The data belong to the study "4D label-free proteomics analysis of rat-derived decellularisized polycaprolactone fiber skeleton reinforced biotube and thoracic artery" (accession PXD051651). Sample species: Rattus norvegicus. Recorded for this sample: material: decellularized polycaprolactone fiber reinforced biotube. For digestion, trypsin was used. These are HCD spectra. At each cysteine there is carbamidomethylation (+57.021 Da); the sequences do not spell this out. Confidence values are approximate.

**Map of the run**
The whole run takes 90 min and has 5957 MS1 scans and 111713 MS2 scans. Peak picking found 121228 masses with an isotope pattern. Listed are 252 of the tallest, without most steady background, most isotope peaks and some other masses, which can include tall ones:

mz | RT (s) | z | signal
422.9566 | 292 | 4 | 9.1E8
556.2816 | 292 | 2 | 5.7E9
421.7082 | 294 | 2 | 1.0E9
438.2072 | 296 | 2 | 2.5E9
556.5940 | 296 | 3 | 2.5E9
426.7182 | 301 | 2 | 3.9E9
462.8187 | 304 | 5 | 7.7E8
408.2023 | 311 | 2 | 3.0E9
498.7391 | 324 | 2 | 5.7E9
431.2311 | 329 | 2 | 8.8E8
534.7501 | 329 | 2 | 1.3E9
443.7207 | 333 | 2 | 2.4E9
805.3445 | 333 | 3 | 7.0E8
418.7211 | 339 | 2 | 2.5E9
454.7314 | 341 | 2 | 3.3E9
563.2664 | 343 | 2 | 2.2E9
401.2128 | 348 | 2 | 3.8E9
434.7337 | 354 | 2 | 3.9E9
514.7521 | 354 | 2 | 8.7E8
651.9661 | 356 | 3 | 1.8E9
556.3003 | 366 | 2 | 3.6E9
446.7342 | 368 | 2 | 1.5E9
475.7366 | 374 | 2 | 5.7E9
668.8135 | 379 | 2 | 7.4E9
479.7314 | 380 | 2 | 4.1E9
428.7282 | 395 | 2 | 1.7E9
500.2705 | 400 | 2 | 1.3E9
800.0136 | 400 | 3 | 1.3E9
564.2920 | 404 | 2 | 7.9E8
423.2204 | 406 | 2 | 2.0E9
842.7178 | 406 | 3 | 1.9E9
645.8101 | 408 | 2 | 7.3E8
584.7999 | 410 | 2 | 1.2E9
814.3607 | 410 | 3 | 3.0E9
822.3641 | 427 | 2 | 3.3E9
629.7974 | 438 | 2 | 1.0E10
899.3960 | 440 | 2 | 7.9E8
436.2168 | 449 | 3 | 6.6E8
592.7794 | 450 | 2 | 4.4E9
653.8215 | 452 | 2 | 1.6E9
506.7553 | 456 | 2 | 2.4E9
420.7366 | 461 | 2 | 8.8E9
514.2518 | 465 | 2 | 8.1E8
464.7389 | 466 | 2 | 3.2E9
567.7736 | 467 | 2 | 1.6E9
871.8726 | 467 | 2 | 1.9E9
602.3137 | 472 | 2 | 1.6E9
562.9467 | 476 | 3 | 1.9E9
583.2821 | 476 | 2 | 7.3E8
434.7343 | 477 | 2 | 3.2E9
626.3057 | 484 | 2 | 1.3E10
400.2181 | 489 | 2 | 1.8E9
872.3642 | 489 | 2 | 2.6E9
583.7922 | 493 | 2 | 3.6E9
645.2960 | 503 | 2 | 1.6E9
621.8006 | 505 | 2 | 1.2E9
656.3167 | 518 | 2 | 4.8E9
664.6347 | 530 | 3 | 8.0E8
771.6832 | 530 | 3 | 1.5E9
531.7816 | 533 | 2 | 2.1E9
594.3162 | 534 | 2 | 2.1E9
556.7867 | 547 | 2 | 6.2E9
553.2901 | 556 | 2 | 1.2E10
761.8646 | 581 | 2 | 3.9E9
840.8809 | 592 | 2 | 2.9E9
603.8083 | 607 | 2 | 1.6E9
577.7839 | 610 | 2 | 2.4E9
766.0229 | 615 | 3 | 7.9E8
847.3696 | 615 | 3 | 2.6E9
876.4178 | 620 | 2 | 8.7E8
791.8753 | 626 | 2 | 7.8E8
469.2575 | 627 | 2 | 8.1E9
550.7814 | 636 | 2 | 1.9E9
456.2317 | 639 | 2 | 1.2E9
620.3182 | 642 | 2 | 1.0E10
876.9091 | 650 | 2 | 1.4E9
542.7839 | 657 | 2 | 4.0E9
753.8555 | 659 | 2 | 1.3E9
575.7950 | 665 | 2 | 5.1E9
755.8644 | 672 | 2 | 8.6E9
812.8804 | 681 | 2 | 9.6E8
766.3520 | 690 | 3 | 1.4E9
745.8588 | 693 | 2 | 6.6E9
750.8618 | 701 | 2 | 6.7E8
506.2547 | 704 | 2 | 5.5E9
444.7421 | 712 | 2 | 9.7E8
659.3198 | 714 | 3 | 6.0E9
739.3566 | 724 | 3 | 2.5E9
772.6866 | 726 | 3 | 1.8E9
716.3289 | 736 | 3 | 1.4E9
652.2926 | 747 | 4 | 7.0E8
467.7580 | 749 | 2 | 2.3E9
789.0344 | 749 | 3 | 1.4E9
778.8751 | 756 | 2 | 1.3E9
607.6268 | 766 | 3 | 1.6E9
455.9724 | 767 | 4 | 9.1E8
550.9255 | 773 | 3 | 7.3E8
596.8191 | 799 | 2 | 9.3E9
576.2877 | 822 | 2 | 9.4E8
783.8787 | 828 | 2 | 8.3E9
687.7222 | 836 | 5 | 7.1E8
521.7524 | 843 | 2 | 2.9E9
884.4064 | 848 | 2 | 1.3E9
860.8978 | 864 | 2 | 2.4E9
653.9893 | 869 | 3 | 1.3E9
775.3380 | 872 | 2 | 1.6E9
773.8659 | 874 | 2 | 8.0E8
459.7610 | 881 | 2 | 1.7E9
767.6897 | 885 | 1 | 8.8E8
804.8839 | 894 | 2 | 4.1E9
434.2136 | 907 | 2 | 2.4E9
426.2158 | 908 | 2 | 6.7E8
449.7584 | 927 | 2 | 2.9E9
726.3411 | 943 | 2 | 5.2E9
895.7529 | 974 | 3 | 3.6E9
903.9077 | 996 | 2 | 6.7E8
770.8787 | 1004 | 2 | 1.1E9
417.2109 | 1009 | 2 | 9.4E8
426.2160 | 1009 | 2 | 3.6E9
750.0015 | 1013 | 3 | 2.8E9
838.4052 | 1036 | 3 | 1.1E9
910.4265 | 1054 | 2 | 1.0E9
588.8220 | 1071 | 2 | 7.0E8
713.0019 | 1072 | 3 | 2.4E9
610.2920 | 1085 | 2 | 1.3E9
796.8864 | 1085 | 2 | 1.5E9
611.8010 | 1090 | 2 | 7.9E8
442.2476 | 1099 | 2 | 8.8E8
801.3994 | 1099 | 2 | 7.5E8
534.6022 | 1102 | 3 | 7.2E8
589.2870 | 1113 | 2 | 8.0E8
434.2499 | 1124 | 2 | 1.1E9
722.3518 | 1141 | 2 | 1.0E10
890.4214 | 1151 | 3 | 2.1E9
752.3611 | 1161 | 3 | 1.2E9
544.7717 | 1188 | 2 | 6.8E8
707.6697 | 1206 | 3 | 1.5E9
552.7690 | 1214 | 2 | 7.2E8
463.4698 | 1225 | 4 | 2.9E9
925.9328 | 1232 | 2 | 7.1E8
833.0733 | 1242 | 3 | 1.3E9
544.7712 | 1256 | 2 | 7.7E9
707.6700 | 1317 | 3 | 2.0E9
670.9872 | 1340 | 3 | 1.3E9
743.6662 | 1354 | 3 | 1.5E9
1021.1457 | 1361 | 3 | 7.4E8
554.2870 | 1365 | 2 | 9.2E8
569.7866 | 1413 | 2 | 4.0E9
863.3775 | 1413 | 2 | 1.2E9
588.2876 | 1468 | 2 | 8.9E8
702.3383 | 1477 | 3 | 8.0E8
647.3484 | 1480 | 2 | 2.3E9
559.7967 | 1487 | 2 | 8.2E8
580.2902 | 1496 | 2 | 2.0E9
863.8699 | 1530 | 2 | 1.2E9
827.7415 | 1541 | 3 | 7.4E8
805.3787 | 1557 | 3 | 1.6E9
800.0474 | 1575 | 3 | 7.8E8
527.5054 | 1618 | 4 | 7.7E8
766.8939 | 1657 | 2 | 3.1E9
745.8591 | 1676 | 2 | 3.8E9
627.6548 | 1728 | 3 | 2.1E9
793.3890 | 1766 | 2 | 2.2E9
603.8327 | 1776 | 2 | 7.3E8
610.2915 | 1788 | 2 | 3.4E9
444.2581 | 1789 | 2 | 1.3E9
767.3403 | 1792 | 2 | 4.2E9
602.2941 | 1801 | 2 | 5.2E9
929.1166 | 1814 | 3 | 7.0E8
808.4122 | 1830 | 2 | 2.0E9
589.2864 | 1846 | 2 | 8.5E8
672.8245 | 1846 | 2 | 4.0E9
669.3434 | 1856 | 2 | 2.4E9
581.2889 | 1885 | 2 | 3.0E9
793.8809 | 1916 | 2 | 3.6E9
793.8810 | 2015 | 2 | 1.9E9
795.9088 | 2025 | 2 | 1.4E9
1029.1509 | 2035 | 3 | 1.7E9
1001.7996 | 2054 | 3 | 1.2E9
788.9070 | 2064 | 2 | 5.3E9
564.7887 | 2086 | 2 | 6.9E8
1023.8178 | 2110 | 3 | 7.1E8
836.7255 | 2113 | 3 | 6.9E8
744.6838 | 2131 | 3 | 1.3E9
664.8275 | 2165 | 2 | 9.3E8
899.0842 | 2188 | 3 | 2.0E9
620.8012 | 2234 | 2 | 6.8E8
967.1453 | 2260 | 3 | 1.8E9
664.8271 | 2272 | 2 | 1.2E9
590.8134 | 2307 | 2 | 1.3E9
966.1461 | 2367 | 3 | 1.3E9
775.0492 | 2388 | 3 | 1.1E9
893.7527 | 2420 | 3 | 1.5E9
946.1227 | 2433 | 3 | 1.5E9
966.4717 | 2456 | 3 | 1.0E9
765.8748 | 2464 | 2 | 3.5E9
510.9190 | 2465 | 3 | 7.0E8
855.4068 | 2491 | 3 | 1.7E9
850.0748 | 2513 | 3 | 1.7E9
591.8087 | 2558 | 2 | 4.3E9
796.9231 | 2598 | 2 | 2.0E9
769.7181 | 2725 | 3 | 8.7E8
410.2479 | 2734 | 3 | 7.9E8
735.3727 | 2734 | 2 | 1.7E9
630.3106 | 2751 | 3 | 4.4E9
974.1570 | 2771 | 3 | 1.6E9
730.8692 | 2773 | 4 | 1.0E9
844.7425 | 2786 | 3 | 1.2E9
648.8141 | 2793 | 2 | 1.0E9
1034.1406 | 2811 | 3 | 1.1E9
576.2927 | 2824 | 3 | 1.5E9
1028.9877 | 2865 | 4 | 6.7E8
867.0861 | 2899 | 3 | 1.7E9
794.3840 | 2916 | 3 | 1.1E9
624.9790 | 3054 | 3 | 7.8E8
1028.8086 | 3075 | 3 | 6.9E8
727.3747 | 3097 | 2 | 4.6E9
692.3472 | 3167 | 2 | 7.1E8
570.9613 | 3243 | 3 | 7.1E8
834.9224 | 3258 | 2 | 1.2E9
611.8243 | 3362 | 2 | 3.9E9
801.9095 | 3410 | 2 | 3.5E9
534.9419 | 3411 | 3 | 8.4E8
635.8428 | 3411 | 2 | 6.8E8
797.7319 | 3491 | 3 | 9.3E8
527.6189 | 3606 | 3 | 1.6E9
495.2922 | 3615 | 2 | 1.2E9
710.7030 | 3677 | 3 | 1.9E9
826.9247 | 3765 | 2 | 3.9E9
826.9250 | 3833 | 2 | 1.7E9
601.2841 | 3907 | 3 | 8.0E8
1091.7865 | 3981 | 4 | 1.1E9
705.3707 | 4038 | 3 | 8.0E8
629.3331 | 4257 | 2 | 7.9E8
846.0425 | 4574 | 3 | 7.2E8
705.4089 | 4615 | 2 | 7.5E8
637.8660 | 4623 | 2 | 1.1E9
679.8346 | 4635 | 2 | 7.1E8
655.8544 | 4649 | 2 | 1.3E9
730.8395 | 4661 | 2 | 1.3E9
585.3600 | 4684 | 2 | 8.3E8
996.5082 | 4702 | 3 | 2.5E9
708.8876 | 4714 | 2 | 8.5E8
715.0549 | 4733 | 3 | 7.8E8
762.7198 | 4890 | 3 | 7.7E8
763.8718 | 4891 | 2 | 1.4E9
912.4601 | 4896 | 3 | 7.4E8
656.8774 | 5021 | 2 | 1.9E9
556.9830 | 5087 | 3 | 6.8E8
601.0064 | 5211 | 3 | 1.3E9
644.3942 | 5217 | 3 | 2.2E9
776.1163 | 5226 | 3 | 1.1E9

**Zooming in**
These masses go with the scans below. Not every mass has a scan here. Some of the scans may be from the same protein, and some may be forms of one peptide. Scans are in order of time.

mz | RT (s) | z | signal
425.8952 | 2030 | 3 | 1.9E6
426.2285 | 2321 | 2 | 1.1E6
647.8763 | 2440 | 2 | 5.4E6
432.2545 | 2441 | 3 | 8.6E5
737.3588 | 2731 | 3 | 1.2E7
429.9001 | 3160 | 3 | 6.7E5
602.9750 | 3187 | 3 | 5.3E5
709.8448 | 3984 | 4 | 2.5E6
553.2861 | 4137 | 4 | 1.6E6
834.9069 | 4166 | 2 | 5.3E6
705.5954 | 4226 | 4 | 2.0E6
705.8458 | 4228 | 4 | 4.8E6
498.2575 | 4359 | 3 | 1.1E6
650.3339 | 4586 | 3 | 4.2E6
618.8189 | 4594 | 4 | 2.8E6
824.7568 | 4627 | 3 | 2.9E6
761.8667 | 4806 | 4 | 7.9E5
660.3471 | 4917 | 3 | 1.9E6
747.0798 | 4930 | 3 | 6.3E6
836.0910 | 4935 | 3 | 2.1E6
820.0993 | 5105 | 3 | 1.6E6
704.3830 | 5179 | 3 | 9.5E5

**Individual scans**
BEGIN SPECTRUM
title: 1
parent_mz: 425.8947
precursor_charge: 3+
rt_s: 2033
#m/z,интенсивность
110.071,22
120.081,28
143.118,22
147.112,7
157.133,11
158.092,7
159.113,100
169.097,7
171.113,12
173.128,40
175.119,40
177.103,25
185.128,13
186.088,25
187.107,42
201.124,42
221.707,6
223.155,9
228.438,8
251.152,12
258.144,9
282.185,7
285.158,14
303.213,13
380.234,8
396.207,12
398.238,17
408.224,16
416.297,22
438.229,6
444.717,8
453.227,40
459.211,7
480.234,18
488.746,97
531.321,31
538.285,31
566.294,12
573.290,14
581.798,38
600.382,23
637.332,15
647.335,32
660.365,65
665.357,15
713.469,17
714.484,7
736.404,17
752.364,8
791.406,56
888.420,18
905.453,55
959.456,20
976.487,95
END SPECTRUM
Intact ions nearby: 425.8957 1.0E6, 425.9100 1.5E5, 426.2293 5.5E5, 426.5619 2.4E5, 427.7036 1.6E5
Top hit: LSVANMEDLKR
Estimated probability: 99%
Identified fragments:
| m/z | ion |
|---|---|
| 159.113 | int SV-28 |
| 488.746 | y8(2+) |
| 976.487 | y8 |
| 660.365 | y5 |
| 791.406 | y6 |
| 905.453 | y7 |
| 201.124 | b2 |
| 187.107 | int SV |
| 453.227 | y7(2+) |
| 175.119 | y1 |
| 173.128 | a2 |
| 581.798 | y10(2+) |
| 531.321 | y4 |
| 538.285 | y9(2+) |
| 186.088 | int AN |
| 416.297 | y3 |
| 143.118 | int VA-28 |
| 959.456 | y8-17 |
| 480.234 | y8-17(2+) |
| 888.420 | y7-17 |
| 285.158 | int VAN |
| 573.290 | y10-17(2+) |
| 303.213 | y2 |
| 396.207 | y6(2+) |
| 171.113 | int VA |
| 258.144 | int SVA |
| 444.717 | y7-17(2+) |
| 282.185 | b3-18 |
| 169.097 | int SV-18 |
| 158.092 | y1-17 |

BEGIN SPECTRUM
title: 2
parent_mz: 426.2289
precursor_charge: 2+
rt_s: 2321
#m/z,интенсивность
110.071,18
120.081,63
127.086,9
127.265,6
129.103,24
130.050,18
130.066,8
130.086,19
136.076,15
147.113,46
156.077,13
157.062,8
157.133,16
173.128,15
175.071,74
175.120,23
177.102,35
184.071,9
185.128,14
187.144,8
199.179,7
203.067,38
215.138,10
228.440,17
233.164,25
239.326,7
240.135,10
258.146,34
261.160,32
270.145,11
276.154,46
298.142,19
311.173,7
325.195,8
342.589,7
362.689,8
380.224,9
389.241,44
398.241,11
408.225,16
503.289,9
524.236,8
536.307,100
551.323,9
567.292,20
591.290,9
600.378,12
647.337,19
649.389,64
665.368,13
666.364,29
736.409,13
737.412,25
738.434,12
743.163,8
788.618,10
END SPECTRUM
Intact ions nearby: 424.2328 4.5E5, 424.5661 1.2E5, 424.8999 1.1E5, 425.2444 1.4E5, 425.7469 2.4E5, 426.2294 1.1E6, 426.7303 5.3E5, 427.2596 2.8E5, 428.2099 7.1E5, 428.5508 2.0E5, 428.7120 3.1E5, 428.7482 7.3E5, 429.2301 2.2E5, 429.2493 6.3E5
Top hit: DSLFLEK
Estimated probability: 99%
Identified fragments:
| m/z | ion |
|---|---|
| 536.307 | y4 |
| 175.071 | a2 |
| 649.389 | y5 |
| 120.081 | immonium F |
| 276.154 | y2 |
| 147.113 | y1 |
| 389.241 | y3 |
| 203.067 | b2 |
| 258.146 | y2-18 |
| 261.160 | int LF |
| 233.164 | int LF-28 |
| 129.103 | y1-18 |
| 298.142 | b3-18 |
| 130.086 | y1-17 |
| 736.409 | y6 |
| 503.289 | int LFLE |
| 325.195 | y5(2+) |

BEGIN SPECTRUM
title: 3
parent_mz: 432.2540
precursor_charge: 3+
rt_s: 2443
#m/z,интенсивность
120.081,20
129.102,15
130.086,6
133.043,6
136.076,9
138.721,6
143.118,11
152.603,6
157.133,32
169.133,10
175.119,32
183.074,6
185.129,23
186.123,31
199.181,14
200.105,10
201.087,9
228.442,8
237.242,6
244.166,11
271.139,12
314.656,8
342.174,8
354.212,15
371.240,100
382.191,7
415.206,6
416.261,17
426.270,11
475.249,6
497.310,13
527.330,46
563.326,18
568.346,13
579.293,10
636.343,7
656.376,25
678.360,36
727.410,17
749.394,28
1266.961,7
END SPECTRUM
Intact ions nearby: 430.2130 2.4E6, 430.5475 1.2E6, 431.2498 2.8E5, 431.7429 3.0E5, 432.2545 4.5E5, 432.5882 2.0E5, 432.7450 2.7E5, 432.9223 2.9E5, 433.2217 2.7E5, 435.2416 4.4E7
Top hit: ILAQAAAEGVPVR
Estimated probability: 98%
Identified fragments:
| m/z | ion |
|---|---|
| 371.240 | y3 |
| 527.330 | y5 |
| 157.133 | int LA-28 |
| 175.119 | y1 |
| 186.123 | y3(2+) |
| 656.376 | y6 |
| 185.129 | int LA |
| 727.410 | y7 |
| 354.212 | y3-17 |
| 199.181 | a2 |
| 497.310 | b5 |
| 568.346 | b6 |
| 271.139 | int AQA |
| 426.270 | b4 |
| 200.105 | int AQ |
| 201.087 | int AE |

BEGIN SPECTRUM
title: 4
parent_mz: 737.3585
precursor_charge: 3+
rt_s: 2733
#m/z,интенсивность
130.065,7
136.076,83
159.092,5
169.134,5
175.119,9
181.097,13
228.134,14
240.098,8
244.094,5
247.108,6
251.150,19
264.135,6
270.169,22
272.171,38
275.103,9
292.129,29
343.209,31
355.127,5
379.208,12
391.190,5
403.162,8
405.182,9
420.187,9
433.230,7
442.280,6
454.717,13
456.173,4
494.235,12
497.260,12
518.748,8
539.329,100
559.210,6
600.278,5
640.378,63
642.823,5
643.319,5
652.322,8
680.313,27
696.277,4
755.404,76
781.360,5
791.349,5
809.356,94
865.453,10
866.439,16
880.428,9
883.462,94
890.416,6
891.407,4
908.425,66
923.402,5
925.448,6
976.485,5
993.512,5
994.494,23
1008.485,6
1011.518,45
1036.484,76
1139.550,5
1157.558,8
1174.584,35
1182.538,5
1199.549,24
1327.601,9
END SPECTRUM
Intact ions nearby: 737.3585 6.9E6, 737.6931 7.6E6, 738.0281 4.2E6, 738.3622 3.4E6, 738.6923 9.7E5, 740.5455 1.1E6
Top hit: LHQDWEVQYQQDTPVAPR
Estimated probability: 99%
Identified fragments:
| m/z | ion |
|---|---|
| 539.329 | y5 |
| 809.356 | b6 |
| 883.462 | y8 |
| 136.076 | immonium Y |
| 755.404 | y7 |
| 1036.484 | b8 |
| 908.425 | b7 |
| 640.378 | y6 |
| 1011.518 | y9 |
| 272.171 | y2 |
| 1174.584 | y10 |
| 343.209 | y3 |
| 292.129 | int QY |
| 680.313 | b5 |
| 1199.549 | b9 |
| 994.494 | y9-17 |
| 270.169 | y5(2+) |
| 251.150 | b2 |
| 866.439 | y8-17 |
| 228.134 | int VQ |
| 454.717 | b7(2+) |
| 494.235 | b4 |
| 497.260 | y9-18(2+) |
| 379.208 | b3 |
| 865.453 | y8-18 |
| 1327.601 | b10 |
| 880.428 | a7 |
| 405.182 | b6(2+) |
| 420.187 | int QYQ |
| 175.119 | y1 |
| 652.322 | a5 |
| 1157.558 | y10-17 |
| 518.748 | b8(2+) |
| 433.230 | y8-18(2+) |
| 1008.485 | a8 |
| 442.280 | y4 |
| 559.210 | int QDWE |
| 264.135 | int QY-28 |
| 890.416 | b7-18 |
| 643.319 | y11-18(2+) M+1 |
| 244.094 | int QD |
| 600.278 | b9(2+) |
| 993.512 | y9-18 |
| 159.092 | immonium W |
| 791.349 | b6-18 |
| 642.823 | y11-18(2+) |
| 781.360 | a6 |
| 891.407 | b7-17 |

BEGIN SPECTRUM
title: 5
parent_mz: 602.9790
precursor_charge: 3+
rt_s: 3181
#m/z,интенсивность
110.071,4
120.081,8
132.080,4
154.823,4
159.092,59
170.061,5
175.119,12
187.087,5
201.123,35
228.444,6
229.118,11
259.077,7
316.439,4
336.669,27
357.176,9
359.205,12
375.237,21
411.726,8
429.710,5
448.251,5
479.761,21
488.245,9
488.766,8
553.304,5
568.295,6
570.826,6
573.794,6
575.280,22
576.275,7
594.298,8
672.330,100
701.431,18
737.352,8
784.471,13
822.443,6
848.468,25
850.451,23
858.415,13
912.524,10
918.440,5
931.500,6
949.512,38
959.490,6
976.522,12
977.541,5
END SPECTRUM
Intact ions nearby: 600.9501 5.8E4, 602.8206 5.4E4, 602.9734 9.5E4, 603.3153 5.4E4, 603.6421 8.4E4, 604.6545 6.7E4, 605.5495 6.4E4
Top hit: LSVQHDGLVWPSEPSR
Estimated probability: 90%
Identified fragments:
| m/z | ion |
|---|---|
| 672.330 | y6 |
| 159.092 | immonium W |
| 949.512 | b9 |
| 201.123 | b2 |
| 336.669 | y6(2+) |
| 850.451 | b8 |
| 575.280 | y5 |
| 858.415 | y7 |
| 359.205 | y3 |
| 175.119 | y1 |
| 488.245 | y4 |
| 737.352 | b7 |
| 568.295 | b10(2+) |
| 822.443 | a8 |
| 931.500 | b9-18 |
| 429.710 | y7(2+) |
| 110.071 | immonium H |

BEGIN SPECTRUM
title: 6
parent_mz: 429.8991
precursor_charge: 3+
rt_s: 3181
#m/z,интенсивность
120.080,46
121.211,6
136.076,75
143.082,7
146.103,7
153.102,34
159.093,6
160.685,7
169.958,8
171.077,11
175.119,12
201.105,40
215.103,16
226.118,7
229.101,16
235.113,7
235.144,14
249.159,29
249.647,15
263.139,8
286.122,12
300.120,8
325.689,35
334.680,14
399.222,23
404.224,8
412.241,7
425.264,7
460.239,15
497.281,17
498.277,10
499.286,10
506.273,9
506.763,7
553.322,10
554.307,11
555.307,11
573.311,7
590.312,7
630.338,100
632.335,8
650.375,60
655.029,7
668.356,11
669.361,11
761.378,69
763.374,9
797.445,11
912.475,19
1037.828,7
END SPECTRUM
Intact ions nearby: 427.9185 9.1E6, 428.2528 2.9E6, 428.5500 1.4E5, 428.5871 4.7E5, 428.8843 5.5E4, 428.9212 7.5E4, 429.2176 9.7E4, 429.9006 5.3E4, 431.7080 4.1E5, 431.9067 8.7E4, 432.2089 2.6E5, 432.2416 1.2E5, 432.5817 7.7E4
Top hit: LYVDFPQHLR
Estimated probability: 99%
Identified fragments:
| m/z | ion |
|---|---|
| 136.076 | immonium Y |
| 650.375 | y5 |
| 120.080 | immonium F |
| 325.689 | y5(2+) |
| 249.159 | a2 |
| 399.222 | y6(2+) |
| 912.475 | y7 |
| 175.119 | y1 |
| 797.445 | y6 |
| 553.322 | y4 |
| 506.273 | y8(2+) |
| 425.264 | y3 |

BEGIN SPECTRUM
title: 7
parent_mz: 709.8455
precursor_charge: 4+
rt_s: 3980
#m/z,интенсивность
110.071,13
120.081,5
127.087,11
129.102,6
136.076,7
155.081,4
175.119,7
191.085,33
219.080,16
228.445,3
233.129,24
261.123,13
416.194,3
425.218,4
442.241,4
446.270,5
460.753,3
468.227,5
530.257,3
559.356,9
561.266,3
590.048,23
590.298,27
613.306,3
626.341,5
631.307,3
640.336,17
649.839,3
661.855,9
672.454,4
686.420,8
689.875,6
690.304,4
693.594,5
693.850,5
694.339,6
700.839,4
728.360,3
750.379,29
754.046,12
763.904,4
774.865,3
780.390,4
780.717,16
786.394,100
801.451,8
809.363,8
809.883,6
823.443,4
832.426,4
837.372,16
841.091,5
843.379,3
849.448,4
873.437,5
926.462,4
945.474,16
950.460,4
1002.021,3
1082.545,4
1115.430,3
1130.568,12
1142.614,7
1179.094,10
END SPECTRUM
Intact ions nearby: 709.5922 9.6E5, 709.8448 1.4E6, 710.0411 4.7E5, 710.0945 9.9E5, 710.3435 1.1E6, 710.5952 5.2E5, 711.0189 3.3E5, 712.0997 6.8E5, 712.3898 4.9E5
Top hit: M[Oxidation]APYPPCIPEHLDSNSSNHLLTGLR selected as M+1
Estimated probability: 85%
Identified fragments:
| m/z | ion |
|---|---|
| 786.394 | y21(3+) |
| 191.085 | a2 |
| 233.129 | int PY-28 |
| 219.080 | b2 |
| 945.474 | y17(2+) |
| 261.123 | int PY |
| 110.071 | immonium H |
| 1130.568 | y20(2+) |
| 754.046 | y20(3+) |
| 1179.094 | y21(2+) |
| 559.356 | y5 |
| 136.076 | immonium Y |
| 175.119 | y1 |
| 468.227 | int PPCI |
| 693.594 | prec-64(4+) |
| 446.270 | y4 |
| 693.850 | prec-64(4+) M+1 |
| 763.904 | y14(2+) |
| 832.426 | y15(2+) |
| 155.081 | b2-64 |
| 649.839 | y12(2+) |
| 1002.021 | y18(2+) |

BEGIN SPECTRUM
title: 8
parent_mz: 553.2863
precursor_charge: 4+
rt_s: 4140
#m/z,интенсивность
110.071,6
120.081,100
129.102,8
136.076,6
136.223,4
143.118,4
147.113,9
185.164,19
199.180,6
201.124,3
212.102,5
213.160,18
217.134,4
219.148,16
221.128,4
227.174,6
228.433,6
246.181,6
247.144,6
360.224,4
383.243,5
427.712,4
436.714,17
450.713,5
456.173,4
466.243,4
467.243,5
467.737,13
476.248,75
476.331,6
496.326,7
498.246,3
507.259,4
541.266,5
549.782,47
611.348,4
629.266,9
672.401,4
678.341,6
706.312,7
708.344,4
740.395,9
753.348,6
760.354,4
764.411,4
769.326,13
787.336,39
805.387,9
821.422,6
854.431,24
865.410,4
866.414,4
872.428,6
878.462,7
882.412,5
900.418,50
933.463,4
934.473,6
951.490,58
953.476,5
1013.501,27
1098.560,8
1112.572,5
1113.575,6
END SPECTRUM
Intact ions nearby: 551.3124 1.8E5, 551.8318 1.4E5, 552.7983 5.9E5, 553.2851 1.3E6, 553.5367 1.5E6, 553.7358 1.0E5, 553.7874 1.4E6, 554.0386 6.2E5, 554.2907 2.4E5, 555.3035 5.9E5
Top hit: FTDHGATGILVFPNEDLHVK
Estimated probability: 99%
Identified fragments:
| m/z | ion |
|---|---|
| 120.081 | immonium F |
| 476.248 | y8(2+) |
| 951.490 | y8 |
| 900.418 | b9 |
| 549.782 | y9(2+) |
| 787.336 | b8 |
| 1013.501 | b10 |
| 854.431 | y7 |
| 185.164 | int LV-28 |
| 213.160 | int LV |
| 219.148 | int VF-28 |
| 467.737 | y8-17(2+) |
| 769.326 | b8-18 |
| 740.395 | y6 |
| 629.266 | b6 |
| 147.113 | y1 |
| 1098.560 | y9 |
| 129.102 | y1-18 |
| 496.326 | y4 |
| 706.312 | int PNEDLH |
| 872.428 | a9 |
| 110.071 | immonium H |
| 934.473 | y8-17 |
| 227.174 | int IL |
| 246.181 | y2 |
| 247.144 | int VF |
| 1113.575 | b11 M+1 |
| 199.180 | int IL-28 |
| 1112.572 | b11 |
| 467.243 | y8-18(2+) |
| 212.102 | int PN |
| 383.243 | y3 |
| 882.412 | b9-18 |
| 541.266 | y9-17(2+) |
| 450.713 | b9(2+) |
| 611.348 | y5 |
| 456.173 | int PNED |
| 507.259 | b10(2+) |
| 221.128 | a2 |
| 498.246 | b10-18(2+) |

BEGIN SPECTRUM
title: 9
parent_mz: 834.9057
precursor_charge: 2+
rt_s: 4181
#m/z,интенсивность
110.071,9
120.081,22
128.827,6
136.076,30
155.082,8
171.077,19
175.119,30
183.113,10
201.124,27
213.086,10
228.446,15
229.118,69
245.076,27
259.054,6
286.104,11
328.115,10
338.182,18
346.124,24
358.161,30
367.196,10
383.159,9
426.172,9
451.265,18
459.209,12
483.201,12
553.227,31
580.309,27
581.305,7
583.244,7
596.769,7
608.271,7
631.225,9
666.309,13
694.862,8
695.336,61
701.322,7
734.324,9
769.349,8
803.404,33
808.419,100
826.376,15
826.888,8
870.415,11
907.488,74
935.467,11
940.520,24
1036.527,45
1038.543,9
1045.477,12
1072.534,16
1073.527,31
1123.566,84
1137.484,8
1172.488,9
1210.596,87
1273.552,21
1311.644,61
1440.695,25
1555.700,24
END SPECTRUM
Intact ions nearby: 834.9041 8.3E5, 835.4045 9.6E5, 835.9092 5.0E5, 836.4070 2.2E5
Top hit: IDETSSEVLDELYR
Estimated probability: 99%
Identified fragments:
| m/z | ion |
|---|---|
| 808.419 | y6 |
| 1210.596 | y10 |
| 1123.566 | y9 |
| 907.488 | y7 |
| 229.118 | b2 |
| 1311.644 | y11 |
| 695.336 | y5 |
| 1036.527 | y8 |
| 358.161 | b3 |
| 175.119 | y1 |
| 136.076 | immonium Y |
| 245.076 | int DE |
| 201.124 | a2 |
| 580.309 | y4 |
| 1440.695 | y12 |
| 346.124 | int DET |
| 1555.700 | y13 |
| 451.265 | y3 |
| 338.182 | y2 |
| 459.209 | b4 |
| 328.115 | int DET-18 |
| 769.349 | y13-18(2+) |

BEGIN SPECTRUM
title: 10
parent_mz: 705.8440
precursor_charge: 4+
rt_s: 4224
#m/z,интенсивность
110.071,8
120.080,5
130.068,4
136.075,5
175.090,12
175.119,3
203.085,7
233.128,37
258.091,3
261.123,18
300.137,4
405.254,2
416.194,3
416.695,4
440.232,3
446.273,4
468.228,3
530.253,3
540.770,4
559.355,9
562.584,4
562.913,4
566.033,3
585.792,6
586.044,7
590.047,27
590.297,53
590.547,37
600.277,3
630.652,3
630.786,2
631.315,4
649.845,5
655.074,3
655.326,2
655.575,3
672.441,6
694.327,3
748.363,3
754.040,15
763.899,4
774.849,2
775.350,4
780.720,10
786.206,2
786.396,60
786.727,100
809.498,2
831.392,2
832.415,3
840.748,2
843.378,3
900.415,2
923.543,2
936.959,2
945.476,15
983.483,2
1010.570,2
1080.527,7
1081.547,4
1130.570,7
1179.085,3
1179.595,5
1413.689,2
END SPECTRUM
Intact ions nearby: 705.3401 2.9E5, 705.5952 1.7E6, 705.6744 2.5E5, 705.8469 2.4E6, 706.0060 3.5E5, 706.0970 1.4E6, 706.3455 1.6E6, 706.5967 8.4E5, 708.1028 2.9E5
Top hit: MAPYPPCIPEHLDSNSSNHLLTGLR selected as M+1
Estimated probability: 99%
Identified fragments:
| m/z | ion |
|---|---|
| 786.727 | y21(3+) M+1 |
| 786.396 | y21(3+) |
| 945.476 | y17(2+) |
| 754.040 | y20(3+) |
| 175.090 | a2 |
| 559.355 | y5 |
| 110.071 | immonium H |
| 203.085 | b2 |
| 1130.570 | y20(2+) |
| 672.441 | y6 |
| 1179.595 | y21(2+) M+1 |
| 136.075 | immonium Y |
| 649.845 | y12(2+) |
| 763.899 | y14(2+) |
| 300.137 | b3 |
| 446.273 | y4 |
| 468.228 | int PPCI |
| 630.652 | y17(3+) |
| 1179.085 | y21(2+) |
| 175.119 | y1 |
| 694.327 | int PPCIPE |
| 655.575 | y23(4+) M+2 |
| 655.074 | y23(4+) |
| 405.254 | y7(2+) |
| 840.748 | y22(3+) |
| 1010.570 | y9 |
| 923.543 | y8 |
| 936.959 | y17-17(2+) |
| 809.498 | y7 |
| 655.326 | y23(4+) M+1 |

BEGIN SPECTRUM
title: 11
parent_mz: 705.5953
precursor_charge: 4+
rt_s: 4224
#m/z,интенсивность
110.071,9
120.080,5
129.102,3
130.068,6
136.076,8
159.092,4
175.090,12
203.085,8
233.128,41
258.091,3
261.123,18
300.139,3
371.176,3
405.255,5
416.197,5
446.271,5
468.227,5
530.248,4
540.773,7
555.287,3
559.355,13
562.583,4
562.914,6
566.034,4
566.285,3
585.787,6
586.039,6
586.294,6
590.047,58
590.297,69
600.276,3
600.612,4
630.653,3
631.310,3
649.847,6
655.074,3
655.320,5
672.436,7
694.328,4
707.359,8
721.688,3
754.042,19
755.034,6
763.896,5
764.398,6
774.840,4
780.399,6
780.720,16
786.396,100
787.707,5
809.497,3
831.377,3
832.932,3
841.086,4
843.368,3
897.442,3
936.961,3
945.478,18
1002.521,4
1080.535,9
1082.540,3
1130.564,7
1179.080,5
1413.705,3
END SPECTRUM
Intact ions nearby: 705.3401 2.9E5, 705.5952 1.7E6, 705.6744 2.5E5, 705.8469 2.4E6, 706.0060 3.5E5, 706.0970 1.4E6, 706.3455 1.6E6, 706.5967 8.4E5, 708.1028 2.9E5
Top hit: MAPYPPCIPEHLDSNSSNHLLTGLR
Estimated probability: 99%
Identified fragments:
| m/z | ion |
|---|---|
| 786.396 | y21(3+) |
| 233.128 | int PY-28 |
| 754.042 | y20(3+) |
| 945.478 | y17(2+) |
| 261.123 | int PY |
| 559.355 | y5 |
| 175.090 | a2 |
| 110.071 | immonium H |
| 707.359 | y13(2+) |
| 136.076 | immonium Y |
| 203.085 | b2 |
| 1130.564 | y20(2+) |
| 672.436 | y6 |
| 764.398 | y14(2+) M+1 |
| 649.847 | y12(2+) |
| 763.896 | y14(2+) |
| 446.271 | y4 |
| 1179.080 | y21(2+) |
| 405.255 | y7(2+) |
| 468.227 | int PPCI |
| 655.320 | y23(4+) M+1 |
| 555.287 | y15(3+) |
| 300.139 | b3 |
| 1413.705 | y13 |
| 371.176 | int PCI |
| 655.074 | y23(4+) |
| 936.961 | y17-17(2+) |
| 809.497 | y7 |
| 258.091 | int PC |
| 630.653 | y17(3+) |
| 721.688 | y19(3+) |

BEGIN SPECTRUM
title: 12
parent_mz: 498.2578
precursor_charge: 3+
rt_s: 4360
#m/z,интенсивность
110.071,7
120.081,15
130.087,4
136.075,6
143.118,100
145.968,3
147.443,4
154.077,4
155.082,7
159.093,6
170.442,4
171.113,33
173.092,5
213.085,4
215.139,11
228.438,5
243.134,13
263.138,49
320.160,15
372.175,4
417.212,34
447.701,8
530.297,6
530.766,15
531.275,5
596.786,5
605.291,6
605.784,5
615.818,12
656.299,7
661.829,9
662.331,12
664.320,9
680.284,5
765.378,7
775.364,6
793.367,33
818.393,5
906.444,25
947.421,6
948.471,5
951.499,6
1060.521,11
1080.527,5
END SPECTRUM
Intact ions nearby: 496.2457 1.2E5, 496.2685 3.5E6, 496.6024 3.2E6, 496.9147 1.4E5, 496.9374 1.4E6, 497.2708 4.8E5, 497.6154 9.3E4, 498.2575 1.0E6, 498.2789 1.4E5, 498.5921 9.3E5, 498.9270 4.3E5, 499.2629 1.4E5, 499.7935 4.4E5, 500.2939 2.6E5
Top hit: AVIEEFHHLPGPF
Estimated probability: 99%
Identified fragments:
| m/z | ion |
|---|---|
| 143.118 | a2 |
| 263.138 | y2 |
| 417.212 | y4 |
| 171.113 | b2 |
| 120.081 | immonium F |
| 320.160 | y3 |
| 243.134 | int IE |
| 662.331 | y11(2+) M+1 |
| 615.818 | b11(2+) |
| 215.139 | int IE-28 |
| 661.829 | y11(2+) |
| 110.071 | immonium H |
| 155.082 | int PG |
| 605.291 | y10(2+) |
| 530.297 | y5 |
| 1080.527 | y9 |
| 372.175 | int IEE |

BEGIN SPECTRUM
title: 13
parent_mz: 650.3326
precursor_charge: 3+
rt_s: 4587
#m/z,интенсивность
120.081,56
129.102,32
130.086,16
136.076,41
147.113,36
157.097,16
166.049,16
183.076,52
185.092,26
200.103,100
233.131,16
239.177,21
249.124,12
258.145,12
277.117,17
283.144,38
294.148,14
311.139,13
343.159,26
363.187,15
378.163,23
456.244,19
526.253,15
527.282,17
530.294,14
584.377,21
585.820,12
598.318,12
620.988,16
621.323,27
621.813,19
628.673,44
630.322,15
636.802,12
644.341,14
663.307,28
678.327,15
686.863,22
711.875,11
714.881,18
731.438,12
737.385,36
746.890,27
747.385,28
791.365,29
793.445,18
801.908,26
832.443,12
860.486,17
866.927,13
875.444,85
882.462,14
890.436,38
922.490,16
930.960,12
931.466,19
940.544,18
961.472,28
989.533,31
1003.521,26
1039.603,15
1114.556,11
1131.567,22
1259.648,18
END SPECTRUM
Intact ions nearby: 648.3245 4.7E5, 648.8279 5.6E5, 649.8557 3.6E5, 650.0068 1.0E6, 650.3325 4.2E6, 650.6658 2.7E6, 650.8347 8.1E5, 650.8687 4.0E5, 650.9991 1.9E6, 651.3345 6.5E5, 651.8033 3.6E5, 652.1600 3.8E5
Top hit: AQFETLQQLVQHYSEK
Estimated probability: 99%
Identified fragments:
| m/z | ion |
|---|---|
| 200.103 | b2 |
| 875.444 | y14(2+) |
| 120.081 | immonium F |
| 183.076 | b2-17 |
| 136.076 | immonium Y |
| 890.436 | y7 |
| 737.385 | y12(2+) |
| 147.113 | y1 |
| 129.102 | y1-18 |
| 791.365 | y6 |
| 663.307 | y5 |
| 621.323 | y10-18(2+) |
| 801.908 | y13(2+) |
| 1003.521 | y8 |
| 378.163 | int FET |
| 686.863 | y11(2+) |
| 1131.567 | y9 |
| 931.466 | y15-17(2+) M+1 |
| 621.813 | y10-17(2+) |
| 1259.648 | y10 |
| 277.117 | int FE |
| 130.086 | y1-17 |
| 630.322 | y10(2+) |
| 526.253 | y4 |
| 363.187 | y3 |
| 866.927 | y14-17(2+) |
| 930.960 | y15-17(2+) |
| 258.145 | y2-18 |
| 249.124 | int FE-28 |
| 1114.556 | y9-17 |

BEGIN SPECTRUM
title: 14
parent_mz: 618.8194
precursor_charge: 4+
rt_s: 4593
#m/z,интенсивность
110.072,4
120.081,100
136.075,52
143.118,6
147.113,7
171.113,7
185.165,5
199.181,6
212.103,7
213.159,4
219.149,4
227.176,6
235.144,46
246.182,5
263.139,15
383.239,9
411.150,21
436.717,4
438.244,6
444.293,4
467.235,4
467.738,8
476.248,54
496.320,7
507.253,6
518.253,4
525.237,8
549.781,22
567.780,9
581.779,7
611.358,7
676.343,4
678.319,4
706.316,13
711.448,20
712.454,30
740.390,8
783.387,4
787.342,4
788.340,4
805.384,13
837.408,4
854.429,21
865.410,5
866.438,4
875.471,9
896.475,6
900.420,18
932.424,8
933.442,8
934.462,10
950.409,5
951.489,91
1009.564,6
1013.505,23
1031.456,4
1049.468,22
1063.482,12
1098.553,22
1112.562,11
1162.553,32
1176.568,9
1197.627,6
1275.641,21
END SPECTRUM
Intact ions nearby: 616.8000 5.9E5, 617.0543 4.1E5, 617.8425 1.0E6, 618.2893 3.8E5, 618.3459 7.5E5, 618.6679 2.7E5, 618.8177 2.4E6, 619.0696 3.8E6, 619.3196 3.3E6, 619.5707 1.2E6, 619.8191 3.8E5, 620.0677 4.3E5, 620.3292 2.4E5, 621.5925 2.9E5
Compared with scan 8, this peptide measures about 262.13 Da heavier. The peaks in common include that scan's y4, y5, y6, y7, y8, y8(2+), y9 and y9(2+). Shifted by that mass, divided by the ion's charge: that scan's b8 to 1049.468 (b10 here), b9 to 1162.553 (b11 here), b9(2+) to 581.779 (b11(2+) here), b10 to 1275.641 (b12 here).
Top hit: VYFTDHGATGILVFPNEDLHVK
Estimated probability: 99%
Identified fragments:
| m/z | ion |
|---|---|
| 120.081 | immonium F |
| 951.489 | y8 |
| 476.248 | y8(2+) |
| 136.075 | immonium Y |
| 235.144 | a2 |
| 1162.553 | b11 |
| 1098.553 | y9 |
| 549.781 | y9(2+) |
| 1049.468 | b10 |
| 854.429 | y7 |
| 1275.641 | b12 |
| 263.139 | b2 |
| 706.316 | int PNEDLH |
| 934.462 | y8-17 |
| 383.239 | y3 |
| 467.738 | y8-17(2+) |
| 740.390 | y6 |
| 525.237 | b10(2+) |
| 496.320 | y4 |
| 212.103 | int PN |
| 171.113 | int GI |
| 611.358 | y5 |
| 581.779 | b11(2+) |
| 147.113 | y1 |
| 227.176 | int IL |
| 143.118 | int GI-28 |
| 199.181 | int IL-28 |
| 1197.627 | y10 |
| 185.165 | int LV-28 |
| 246.182 | y2 |
| 213.159 | int LV |
| 837.408 | y7-17 |
| 1031.456 | b10-18 |
| 110.072 | immonium H |

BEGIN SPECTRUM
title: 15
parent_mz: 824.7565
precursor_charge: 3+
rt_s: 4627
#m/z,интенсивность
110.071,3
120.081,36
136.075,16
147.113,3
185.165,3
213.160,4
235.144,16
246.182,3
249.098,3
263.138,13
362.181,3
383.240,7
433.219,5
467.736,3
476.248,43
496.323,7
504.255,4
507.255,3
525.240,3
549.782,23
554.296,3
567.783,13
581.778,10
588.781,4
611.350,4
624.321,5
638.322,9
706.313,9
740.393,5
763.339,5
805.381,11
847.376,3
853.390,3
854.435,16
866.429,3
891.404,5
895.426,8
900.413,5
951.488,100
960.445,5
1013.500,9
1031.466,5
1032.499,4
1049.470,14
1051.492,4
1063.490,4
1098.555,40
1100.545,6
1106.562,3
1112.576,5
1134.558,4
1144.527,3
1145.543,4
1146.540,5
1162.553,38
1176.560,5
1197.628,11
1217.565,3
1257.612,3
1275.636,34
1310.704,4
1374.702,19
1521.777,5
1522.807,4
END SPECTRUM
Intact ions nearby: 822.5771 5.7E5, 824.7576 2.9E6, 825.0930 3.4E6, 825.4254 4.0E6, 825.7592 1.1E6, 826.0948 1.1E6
The same neutral mass as scan 14, in a different charge state. The peaks in common include that scan's y5, y6, y7, y8, y8(2+), y9, y9(2+) and y10.
Top hit: VYFTDHGATGILVFPNEDLHVK
Estimated probability: 99%
Identified fragments:
| m/z | ion |
|---|---|
| 951.488 | y8 |
| 476.248 | y8(2+) |
| 1098.555 | y9 |
| 1162.553 | b11 |
| 120.081 | immonium F |
| 1275.636 | b12 |
| 549.782 | y9(2+) |
| 1374.702 | b13 |
| 136.075 | immonium Y |
| 854.435 | y7 |
| 235.144 | a2 |
| 1049.470 | b10 |
| 263.138 | b2 |
| 1197.628 | y10 |
| 581.778 | b11(2+) |
| 706.313 | int PNEDLH |
| 638.322 | b12(2+) |
| 496.323 | y4 |
| 383.240 | y3 |
| 763.339 | b6 |
| 1521.777 | b14 |
| 891.404 | b8 |
| 1031.466 | b10-18 |
| 740.393 | y6 |
| 1134.558 | a11 |
| 611.350 | y5 |
| 1310.704 | y11 |
| 213.160 | int LV |
| 110.071 | immonium H |
| 147.113 | y1 |
| 525.240 | b10(2+) |
| 185.165 | int LV-28 |
| 246.182 | y2 |
| 467.736 | y8-17(2+) |

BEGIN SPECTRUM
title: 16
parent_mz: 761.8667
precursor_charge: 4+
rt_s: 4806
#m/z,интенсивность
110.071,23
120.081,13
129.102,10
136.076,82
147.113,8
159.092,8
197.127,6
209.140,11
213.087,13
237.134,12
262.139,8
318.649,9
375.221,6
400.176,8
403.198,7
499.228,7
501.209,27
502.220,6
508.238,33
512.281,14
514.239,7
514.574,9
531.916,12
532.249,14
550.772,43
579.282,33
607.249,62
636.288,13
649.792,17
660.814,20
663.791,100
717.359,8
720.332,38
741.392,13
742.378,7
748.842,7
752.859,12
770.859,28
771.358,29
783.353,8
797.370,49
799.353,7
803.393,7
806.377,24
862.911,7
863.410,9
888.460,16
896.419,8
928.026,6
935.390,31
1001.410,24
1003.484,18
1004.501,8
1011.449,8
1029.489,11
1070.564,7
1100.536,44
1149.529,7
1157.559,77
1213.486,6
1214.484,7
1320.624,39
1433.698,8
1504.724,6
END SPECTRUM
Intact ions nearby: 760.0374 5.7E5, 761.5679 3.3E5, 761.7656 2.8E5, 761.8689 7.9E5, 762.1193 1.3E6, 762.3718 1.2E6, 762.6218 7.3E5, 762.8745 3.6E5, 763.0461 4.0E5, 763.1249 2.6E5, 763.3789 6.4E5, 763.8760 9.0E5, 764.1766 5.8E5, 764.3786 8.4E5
Top hit: HVFDHYSDPDLLTALYGPDFTQHLDK
Estimated probability: 99%
Identified fragments:
| m/z | ion |
|---|---|
| 663.791 | b11(2+) |
| 136.076 | immonium Y |
| 1157.559 | y10 |
| 607.249 | b10(2+) |
| 797.370 | b14-18(2+) |
| 1100.536 | y9 |
| 550.772 | y9(2+) |
| 1320.624 | y11 |
| 720.332 | b12(2+) |
| 579.282 | y10(2+) |
| 771.358 | a6 |
| 770.859 | b13(2+) |
| 501.209 | b8(2+) |
| 806.377 | b14(2+) |
| 1001.410 | b8 |
| 110.071 | immonium H |
| 660.814 | y11(2+) |
| 1003.484 | y8 |
| 888.460 | y7 |
| 512.281 | y4 |
| 213.087 | int DP |
| 741.392 | y6 |
| 120.081 | immonium F |
| 636.288 | b5 |
| 237.134 | b2 |
| 209.140 | a2 |
| 129.102 | y1-18 |
| 514.574 | b13(3+) M+1 |
| 863.410 | b15(2+) M+1 |
| 318.649 | b5(2+) |
| 147.113 | y1 |
| 717.359 | y12(2+) |
| 400.176 | b6(2+) |
| 1433.698 | y12 |
| 262.139 | y2 |
| 1214.484 | b10 M+1 |
| 803.393 | y14(2+) |
| 514.239 | b13(3+) |
| 499.228 | b4 |
| 799.353 | b6 |
| 862.911 | b15(2+) |
| 375.221 | y3 |
| 1213.486 | b10 |
| 1504.724 | y13 |

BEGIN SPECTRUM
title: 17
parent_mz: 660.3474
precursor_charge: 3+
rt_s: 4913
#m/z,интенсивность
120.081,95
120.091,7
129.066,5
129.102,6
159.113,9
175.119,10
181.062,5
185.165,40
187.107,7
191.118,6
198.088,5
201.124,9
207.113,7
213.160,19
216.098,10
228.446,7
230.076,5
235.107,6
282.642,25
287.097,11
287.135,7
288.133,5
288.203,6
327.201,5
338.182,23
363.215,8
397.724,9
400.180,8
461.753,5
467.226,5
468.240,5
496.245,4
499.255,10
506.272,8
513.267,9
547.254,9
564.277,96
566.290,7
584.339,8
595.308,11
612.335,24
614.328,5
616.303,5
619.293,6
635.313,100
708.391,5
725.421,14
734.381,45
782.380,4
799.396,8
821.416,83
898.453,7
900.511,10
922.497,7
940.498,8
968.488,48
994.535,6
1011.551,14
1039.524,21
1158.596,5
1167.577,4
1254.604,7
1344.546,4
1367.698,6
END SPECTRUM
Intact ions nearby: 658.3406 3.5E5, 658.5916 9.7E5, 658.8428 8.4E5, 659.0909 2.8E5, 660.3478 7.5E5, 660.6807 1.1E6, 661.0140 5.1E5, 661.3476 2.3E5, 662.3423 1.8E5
Top hit: LVNDGILSQAFSVAPEYR
Estimated probability: 99%
Identified fragments:
| m/z | ion |
|---|---|
| 635.313 | y5 |
| 564.277 | y4 |
| 120.081 | immonium F |
| 821.416 | y7 |
| 968.488 | y8 |
| 734.381 | y6 |
| 185.165 | a2 |
| 282.642 | y4(2+) |
| 612.335 | b6 |
| 338.182 | y2 |
| 1039.524 | y9 |
| 213.160 | b2 |
| 1011.551 | b10 |
| 725.421 | b7 |
| 595.308 | b6-17 |
| 287.097 | int NDG |
| 499.255 | b5 |
| 175.119 | y1 |
| 216.098 | int SQ |
| 201.124 | int LS |
| 547.254 | y4-17 |
| 159.113 | int SV-28 |
| 940.498 | b9 |
| 584.339 | a6 |
| 400.180 | int NDGI |
| 207.113 | int FS-28 |
| 1254.604 | y11 |
| 187.107 | int SV |
| 287.135 | int SQA |
| 922.497 | b9-18 |
| 235.107 | int FS |
| 994.535 | b10-17 |
| 619.293 | y11-17(2+) |
| 1367.698 | y12 |
| 467.226 | y3 |
| 230.076 | int ND |
| 708.391 | b7-17 |
| 327.201 | b3 |
| 1158.596 | b11 |
| 198.088 | int SQ-18 |
| 1167.577 | y10 |

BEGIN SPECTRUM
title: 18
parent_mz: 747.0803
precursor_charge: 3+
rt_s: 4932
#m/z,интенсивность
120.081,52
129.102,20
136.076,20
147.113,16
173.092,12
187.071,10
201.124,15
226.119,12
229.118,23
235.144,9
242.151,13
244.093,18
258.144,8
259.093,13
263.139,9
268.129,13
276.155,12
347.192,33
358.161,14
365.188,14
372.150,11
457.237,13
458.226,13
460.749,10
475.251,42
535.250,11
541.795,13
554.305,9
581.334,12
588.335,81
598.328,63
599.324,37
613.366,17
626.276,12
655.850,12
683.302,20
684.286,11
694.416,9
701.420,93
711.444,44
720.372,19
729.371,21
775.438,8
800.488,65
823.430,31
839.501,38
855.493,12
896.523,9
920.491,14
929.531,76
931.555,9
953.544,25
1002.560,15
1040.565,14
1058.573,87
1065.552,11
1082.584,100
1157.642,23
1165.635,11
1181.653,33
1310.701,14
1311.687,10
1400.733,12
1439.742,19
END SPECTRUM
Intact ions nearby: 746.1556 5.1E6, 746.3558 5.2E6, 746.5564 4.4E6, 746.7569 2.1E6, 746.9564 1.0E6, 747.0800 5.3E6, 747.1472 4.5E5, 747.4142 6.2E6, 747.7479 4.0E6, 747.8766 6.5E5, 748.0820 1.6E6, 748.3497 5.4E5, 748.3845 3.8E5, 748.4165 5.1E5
Top hit: KLENLLQGGEVEEVILQAEK
Estimated probability: 99%
Identified fragments:
| m/z | ion |
|---|---|
| 1082.584 | b10 |
| 701.420 | y6 |
| 1058.573 | y9 |
| 588.335 | y5 |
| 929.531 | y8 |
| 800.488 | y7 |
| 711.444 | b6 |
| 475.251 | y4 |
| 839.501 | b7 |
| 347.192 | y3 |
| 1181.653 | b11 |
| 953.544 | b9 |
| 229.118 | int EV |
| 1157.642 | y10 |
| 129.102 | y1-18 |
| 720.372 | b13(2+) |
| 1439.742 | b13 |
| 244.093 | int EN |
| 147.113 | y1 |
| 201.124 | int EV-28 |
| 358.161 | int EVE |
| 1310.701 | b12 |
| 1040.565 | y9-18 |
| 458.226 | y4-17 |
| 242.151 | int LQ |
| 457.237 | y4-18 |
| 541.795 | b10(2+) |
| 259.093 | int EE |
| 655.850 | b12(2+) |
| 1400.733 | y13 |
| 276.155 | y2 |
| 581.334 | b5-17 |
| 1065.552 | b10-17 |
| 372.150 | int QGGE |
| 187.071 | int GE |
| 896.523 | b8 |
| 694.416 | b6-17 |
| 258.144 | y2-18 |

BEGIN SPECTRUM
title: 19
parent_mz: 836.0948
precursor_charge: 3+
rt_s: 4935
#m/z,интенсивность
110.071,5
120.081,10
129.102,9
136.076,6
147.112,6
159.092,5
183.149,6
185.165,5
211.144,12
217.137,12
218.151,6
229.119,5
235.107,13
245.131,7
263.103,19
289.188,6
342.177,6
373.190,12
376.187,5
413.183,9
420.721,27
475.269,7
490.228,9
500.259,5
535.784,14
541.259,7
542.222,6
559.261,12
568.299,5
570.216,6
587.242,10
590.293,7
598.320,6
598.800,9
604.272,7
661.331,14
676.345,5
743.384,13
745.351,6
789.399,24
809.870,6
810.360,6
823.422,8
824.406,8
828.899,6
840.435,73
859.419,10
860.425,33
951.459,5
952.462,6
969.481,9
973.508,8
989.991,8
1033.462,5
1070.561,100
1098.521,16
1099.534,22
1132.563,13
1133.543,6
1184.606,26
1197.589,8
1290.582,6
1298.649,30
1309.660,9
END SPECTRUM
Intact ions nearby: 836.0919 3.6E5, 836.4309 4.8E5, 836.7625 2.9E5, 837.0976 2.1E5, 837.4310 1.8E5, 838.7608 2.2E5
Top hit: MLQWKPWEPLVEEPPANQWK
Estimated probability: 99%
Identified fragments:
| m/z | ion |
|---|---|
| 840.435 | y7 |
| 420.721 | y7(2+) |
| 1099.534 | b8 |
| 1098.521 | y9 |
| 743.384 | y6 |
| 217.137 | a2 |
| 373.190 | b3 |
| 413.183 | int PWE |
| 598.800 | b9(2+) |
| 969.481 | y8 |
| 1309.660 | b10 |
| 129.102 | y1-18 |
| 1197.589 | y10 |
| 541.259 | b4-18 |
| 590.293 | b9-17(2+) |
| 245.131 | b2 |
| 952.462 | y8-17 |
| 147.112 | y1 |
| 159.092 | immonium W |
| 951.459 | y8-18 |
| 568.299 | int PLVEE |

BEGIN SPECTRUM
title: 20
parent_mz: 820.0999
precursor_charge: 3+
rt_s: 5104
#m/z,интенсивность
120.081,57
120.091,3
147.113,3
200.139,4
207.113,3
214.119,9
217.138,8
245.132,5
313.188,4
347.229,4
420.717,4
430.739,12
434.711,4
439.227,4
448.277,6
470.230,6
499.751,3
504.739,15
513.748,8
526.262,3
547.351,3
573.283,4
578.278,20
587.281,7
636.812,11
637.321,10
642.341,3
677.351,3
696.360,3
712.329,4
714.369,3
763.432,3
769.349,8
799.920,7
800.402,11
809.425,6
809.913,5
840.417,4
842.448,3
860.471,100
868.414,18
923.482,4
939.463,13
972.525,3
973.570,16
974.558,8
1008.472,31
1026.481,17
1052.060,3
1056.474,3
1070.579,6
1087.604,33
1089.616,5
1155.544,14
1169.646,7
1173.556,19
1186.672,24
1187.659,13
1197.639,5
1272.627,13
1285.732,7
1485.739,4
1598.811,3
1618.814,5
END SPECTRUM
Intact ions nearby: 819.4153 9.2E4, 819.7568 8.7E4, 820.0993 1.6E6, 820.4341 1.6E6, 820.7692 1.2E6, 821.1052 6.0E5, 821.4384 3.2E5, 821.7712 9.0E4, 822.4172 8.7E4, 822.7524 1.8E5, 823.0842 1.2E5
Top hit: SITHSADGVASFVVNLPSEVTSLK
Estimated probability: 99%
Identified fragments:
| m/z | ion |
|---|---|
| 860.471 | y8 |
| 120.081 | immonium F |
| 1087.604 | y10 |
| 1008.472 | b11-18 |
| 1186.672 | y11 |
| 578.278 | b12-18(2+) |
| 1173.556 | b12 |
| 868.414 | b9 |
| 1026.481 | b11 |
| 973.570 | y9 |
| 504.739 | b11-18(2+) |
| 1155.544 | b12-18 |
| 939.463 | b10 |
| 1272.627 | b13 |
| 430.739 | y8(2+) |
| 636.812 | b13(2+) |
| 214.119 | int VN |
| 769.349 | b8 |
| 513.748 | b11(2+) |
| 1169.646 | y11-17 |
| 1285.732 | y12 |
| 799.920 | b16(2+) |
| 587.281 | b12(2+) |
| 448.277 | y4 |
| 470.230 | b10(2+) |
| 1070.579 | y10-17 |
| 347.229 | y3 |
| 712.329 | b7 |
| 313.188 | int VVN |
| 840.417 | a9 |
| 439.227 | b4 |
| 434.711 | b9(2+) |
| 1485.739 | b15 |
| 1598.811 | b16 |
| 147.113 | y1 |
| 677.351 | b14-18(2+) |
| 763.432 | y7 |
| 526.262 | b5 |
| 547.351 | y5 |
| 842.448 | y8-18 |

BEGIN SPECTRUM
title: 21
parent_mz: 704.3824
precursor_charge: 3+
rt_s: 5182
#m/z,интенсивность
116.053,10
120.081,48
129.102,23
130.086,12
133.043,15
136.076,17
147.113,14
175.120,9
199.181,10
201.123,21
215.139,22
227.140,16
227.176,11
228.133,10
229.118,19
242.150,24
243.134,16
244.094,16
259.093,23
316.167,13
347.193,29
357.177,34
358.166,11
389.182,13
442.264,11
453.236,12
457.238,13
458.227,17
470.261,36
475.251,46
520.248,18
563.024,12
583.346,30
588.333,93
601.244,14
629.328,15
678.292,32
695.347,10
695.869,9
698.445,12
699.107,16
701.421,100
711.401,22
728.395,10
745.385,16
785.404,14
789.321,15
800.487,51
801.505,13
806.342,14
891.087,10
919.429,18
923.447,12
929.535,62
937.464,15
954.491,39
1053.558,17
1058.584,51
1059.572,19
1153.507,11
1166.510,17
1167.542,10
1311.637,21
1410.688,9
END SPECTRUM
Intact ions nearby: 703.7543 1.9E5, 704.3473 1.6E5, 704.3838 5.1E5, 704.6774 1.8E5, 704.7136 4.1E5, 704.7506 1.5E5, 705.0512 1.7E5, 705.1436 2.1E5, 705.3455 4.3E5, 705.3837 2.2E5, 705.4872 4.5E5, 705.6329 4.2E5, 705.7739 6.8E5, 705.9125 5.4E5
Against scan 18, this peptide measures about 128.09 Da lighter. The peaks in common include scan 18's y1, y3, y4, y5, y6, y7, y8 and y9. Shifted by that mass: scan 18's b6 to 583.346 (b5 here), b7 to 711.401 (b6 here), b10 to 954.491 (b9 here), b11 to 1053.558 (b10 here), b13 to 1311.637 (b12 here).
Top hit: LENLLQGGEVEEVILQAEK
Estimated probability: 99%
Identified fragments:
| m/z | ion |
|---|---|
| 701.421 | y6 |
| 588.333 | y5 |
| 929.535 | y8 |
| 1058.584 | y9 |
| 800.487 | y7 |
| 475.251 | y4 |
| 954.491 | b9 |
| 470.261 | b4 |
| 357.177 | b3 |
| 583.346 | b5 |
| 347.193 | y3 |
| 242.150 | int LQ |
| 259.093 | int EE |
| 129.102 | y1-18 |
| 711.401 | b6 |
| 215.139 | a2 |
| 1311.637 | b12 |
| 201.123 | int EV-28 |
| 229.118 | int EV |
| 1053.558 | b10 |
| 458.227 | y4-17 |
| 243.134 | b2 |
| 244.094 | int EN |
| 937.464 | b9-17 |
| 147.113 | y1 |
| 457.238 | y4-18 |
| 130.086 | y1-17 |
| 453.236 | b4-17 |
| 442.264 | a4 |
| 227.176 | int LL |
| 228.133 | int NL |
| 199.181 | int LL-28 |

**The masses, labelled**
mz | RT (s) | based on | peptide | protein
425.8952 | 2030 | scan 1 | LSVANMEDLKR | Daglb
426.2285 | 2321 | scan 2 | DSLFLEK | Fyn
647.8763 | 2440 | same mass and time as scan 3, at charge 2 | ILAQAAAEGVPVR | Yif1b
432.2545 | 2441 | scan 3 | ILAQAAAEGVPVR | Yif1b
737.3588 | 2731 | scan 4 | LHQDWEVQYQQDTPVAPR | Yif1b
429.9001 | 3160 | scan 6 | LYVDFPQHLR | Stat6
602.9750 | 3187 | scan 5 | LSVQHDGLVWPSEPSR | Arap1
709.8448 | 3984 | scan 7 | M[Oxidation]APYPPCIPEHLDSNSSNHLLTGLR selected as M+1 | Daglb
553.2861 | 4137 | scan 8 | FTDHGATGILVFPNEDLHVK | Lgmn
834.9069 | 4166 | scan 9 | IDETSSEVLDELYR | Tnfaip8l2
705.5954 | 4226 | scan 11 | MAPYPPCIPEHLDSNSSNHLLTGLR | Daglb
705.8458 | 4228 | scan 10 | MAPYPPCIPEHLDSNSSNHLLTGLR selected as M+1 | Daglb
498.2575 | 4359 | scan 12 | AVIEEFHHLPGPF | Stat6
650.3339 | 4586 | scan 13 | AQFETLQQLVQHYSEK | Fyn
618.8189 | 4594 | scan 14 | VYFTDHGATGILVFPNEDLHVK | Lgmn
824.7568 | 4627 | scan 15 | VYFTDHGATGILVFPNEDLHVK | Lgmn
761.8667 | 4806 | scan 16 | HVFDHYSDPDLLTALYGPDFTQHLDK | Tnfaip8l2
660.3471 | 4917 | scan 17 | LVNDGILSQAFSVAPEYR | Daglb
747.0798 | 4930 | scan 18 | KLENLLQGGEVEEVILQAEK | Ndufa5
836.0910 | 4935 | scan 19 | MLQWKPWEPLVEEPPANQWK | Ndufa5
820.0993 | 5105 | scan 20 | SITHSADGVASFVVNLPSEVTSLK | C5
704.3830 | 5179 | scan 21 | LENLLQGGEVEEVILQAEK | Ndufa5

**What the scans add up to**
- Scans 1, 7, 10, 11 and 17: 3 peptides of Diacylglycerol lipase-beta (Daglb, P0C1S9). These scans cover residues 162-186, 419-436 and 500-510 of its 668 residues.
- Scans 2 and 13: 2 peptides of Tyrosine-protein kinase (Fyn, A0A096MKC1). These scans cover residues 219-234 and 266-272 of its 534 residues.
- Scans 3 and 4: 2 peptides of Protein YIF1B (Yif1b, Q6PEC3). These scans cover residues 129-146 and 216-228 of its 259 residues.
- Scans 6 and 12: 2 peptides of Signal transducer and activator of transcription (Stat6, A0ABK0M257). These scans cover residues 51-60 and 142-154 of its 874 residues.
- Scans 8, 14 and 15: 2 peptides of Legumain (Lgmn, Q9R0J8). These scans cover residues 145-166 of its 435 residues.
- Scans 9 and 16: 2 peptides of Tumor necrosis factor alpha-induced protein 8-like protein 2 (Tnfaip8l2, Q6AYJ8). These scans cover residues 31-44 and 145-170 of its 184 residues.
- Scans 18, 19 and 21: 3 peptides of NADH dehydrogenase [ubiquinone] 1 alpha subcomplex subunit 5 (Ndufa5, Q63362). These scans cover residues 67-86 and 94-113 of its 116 residues.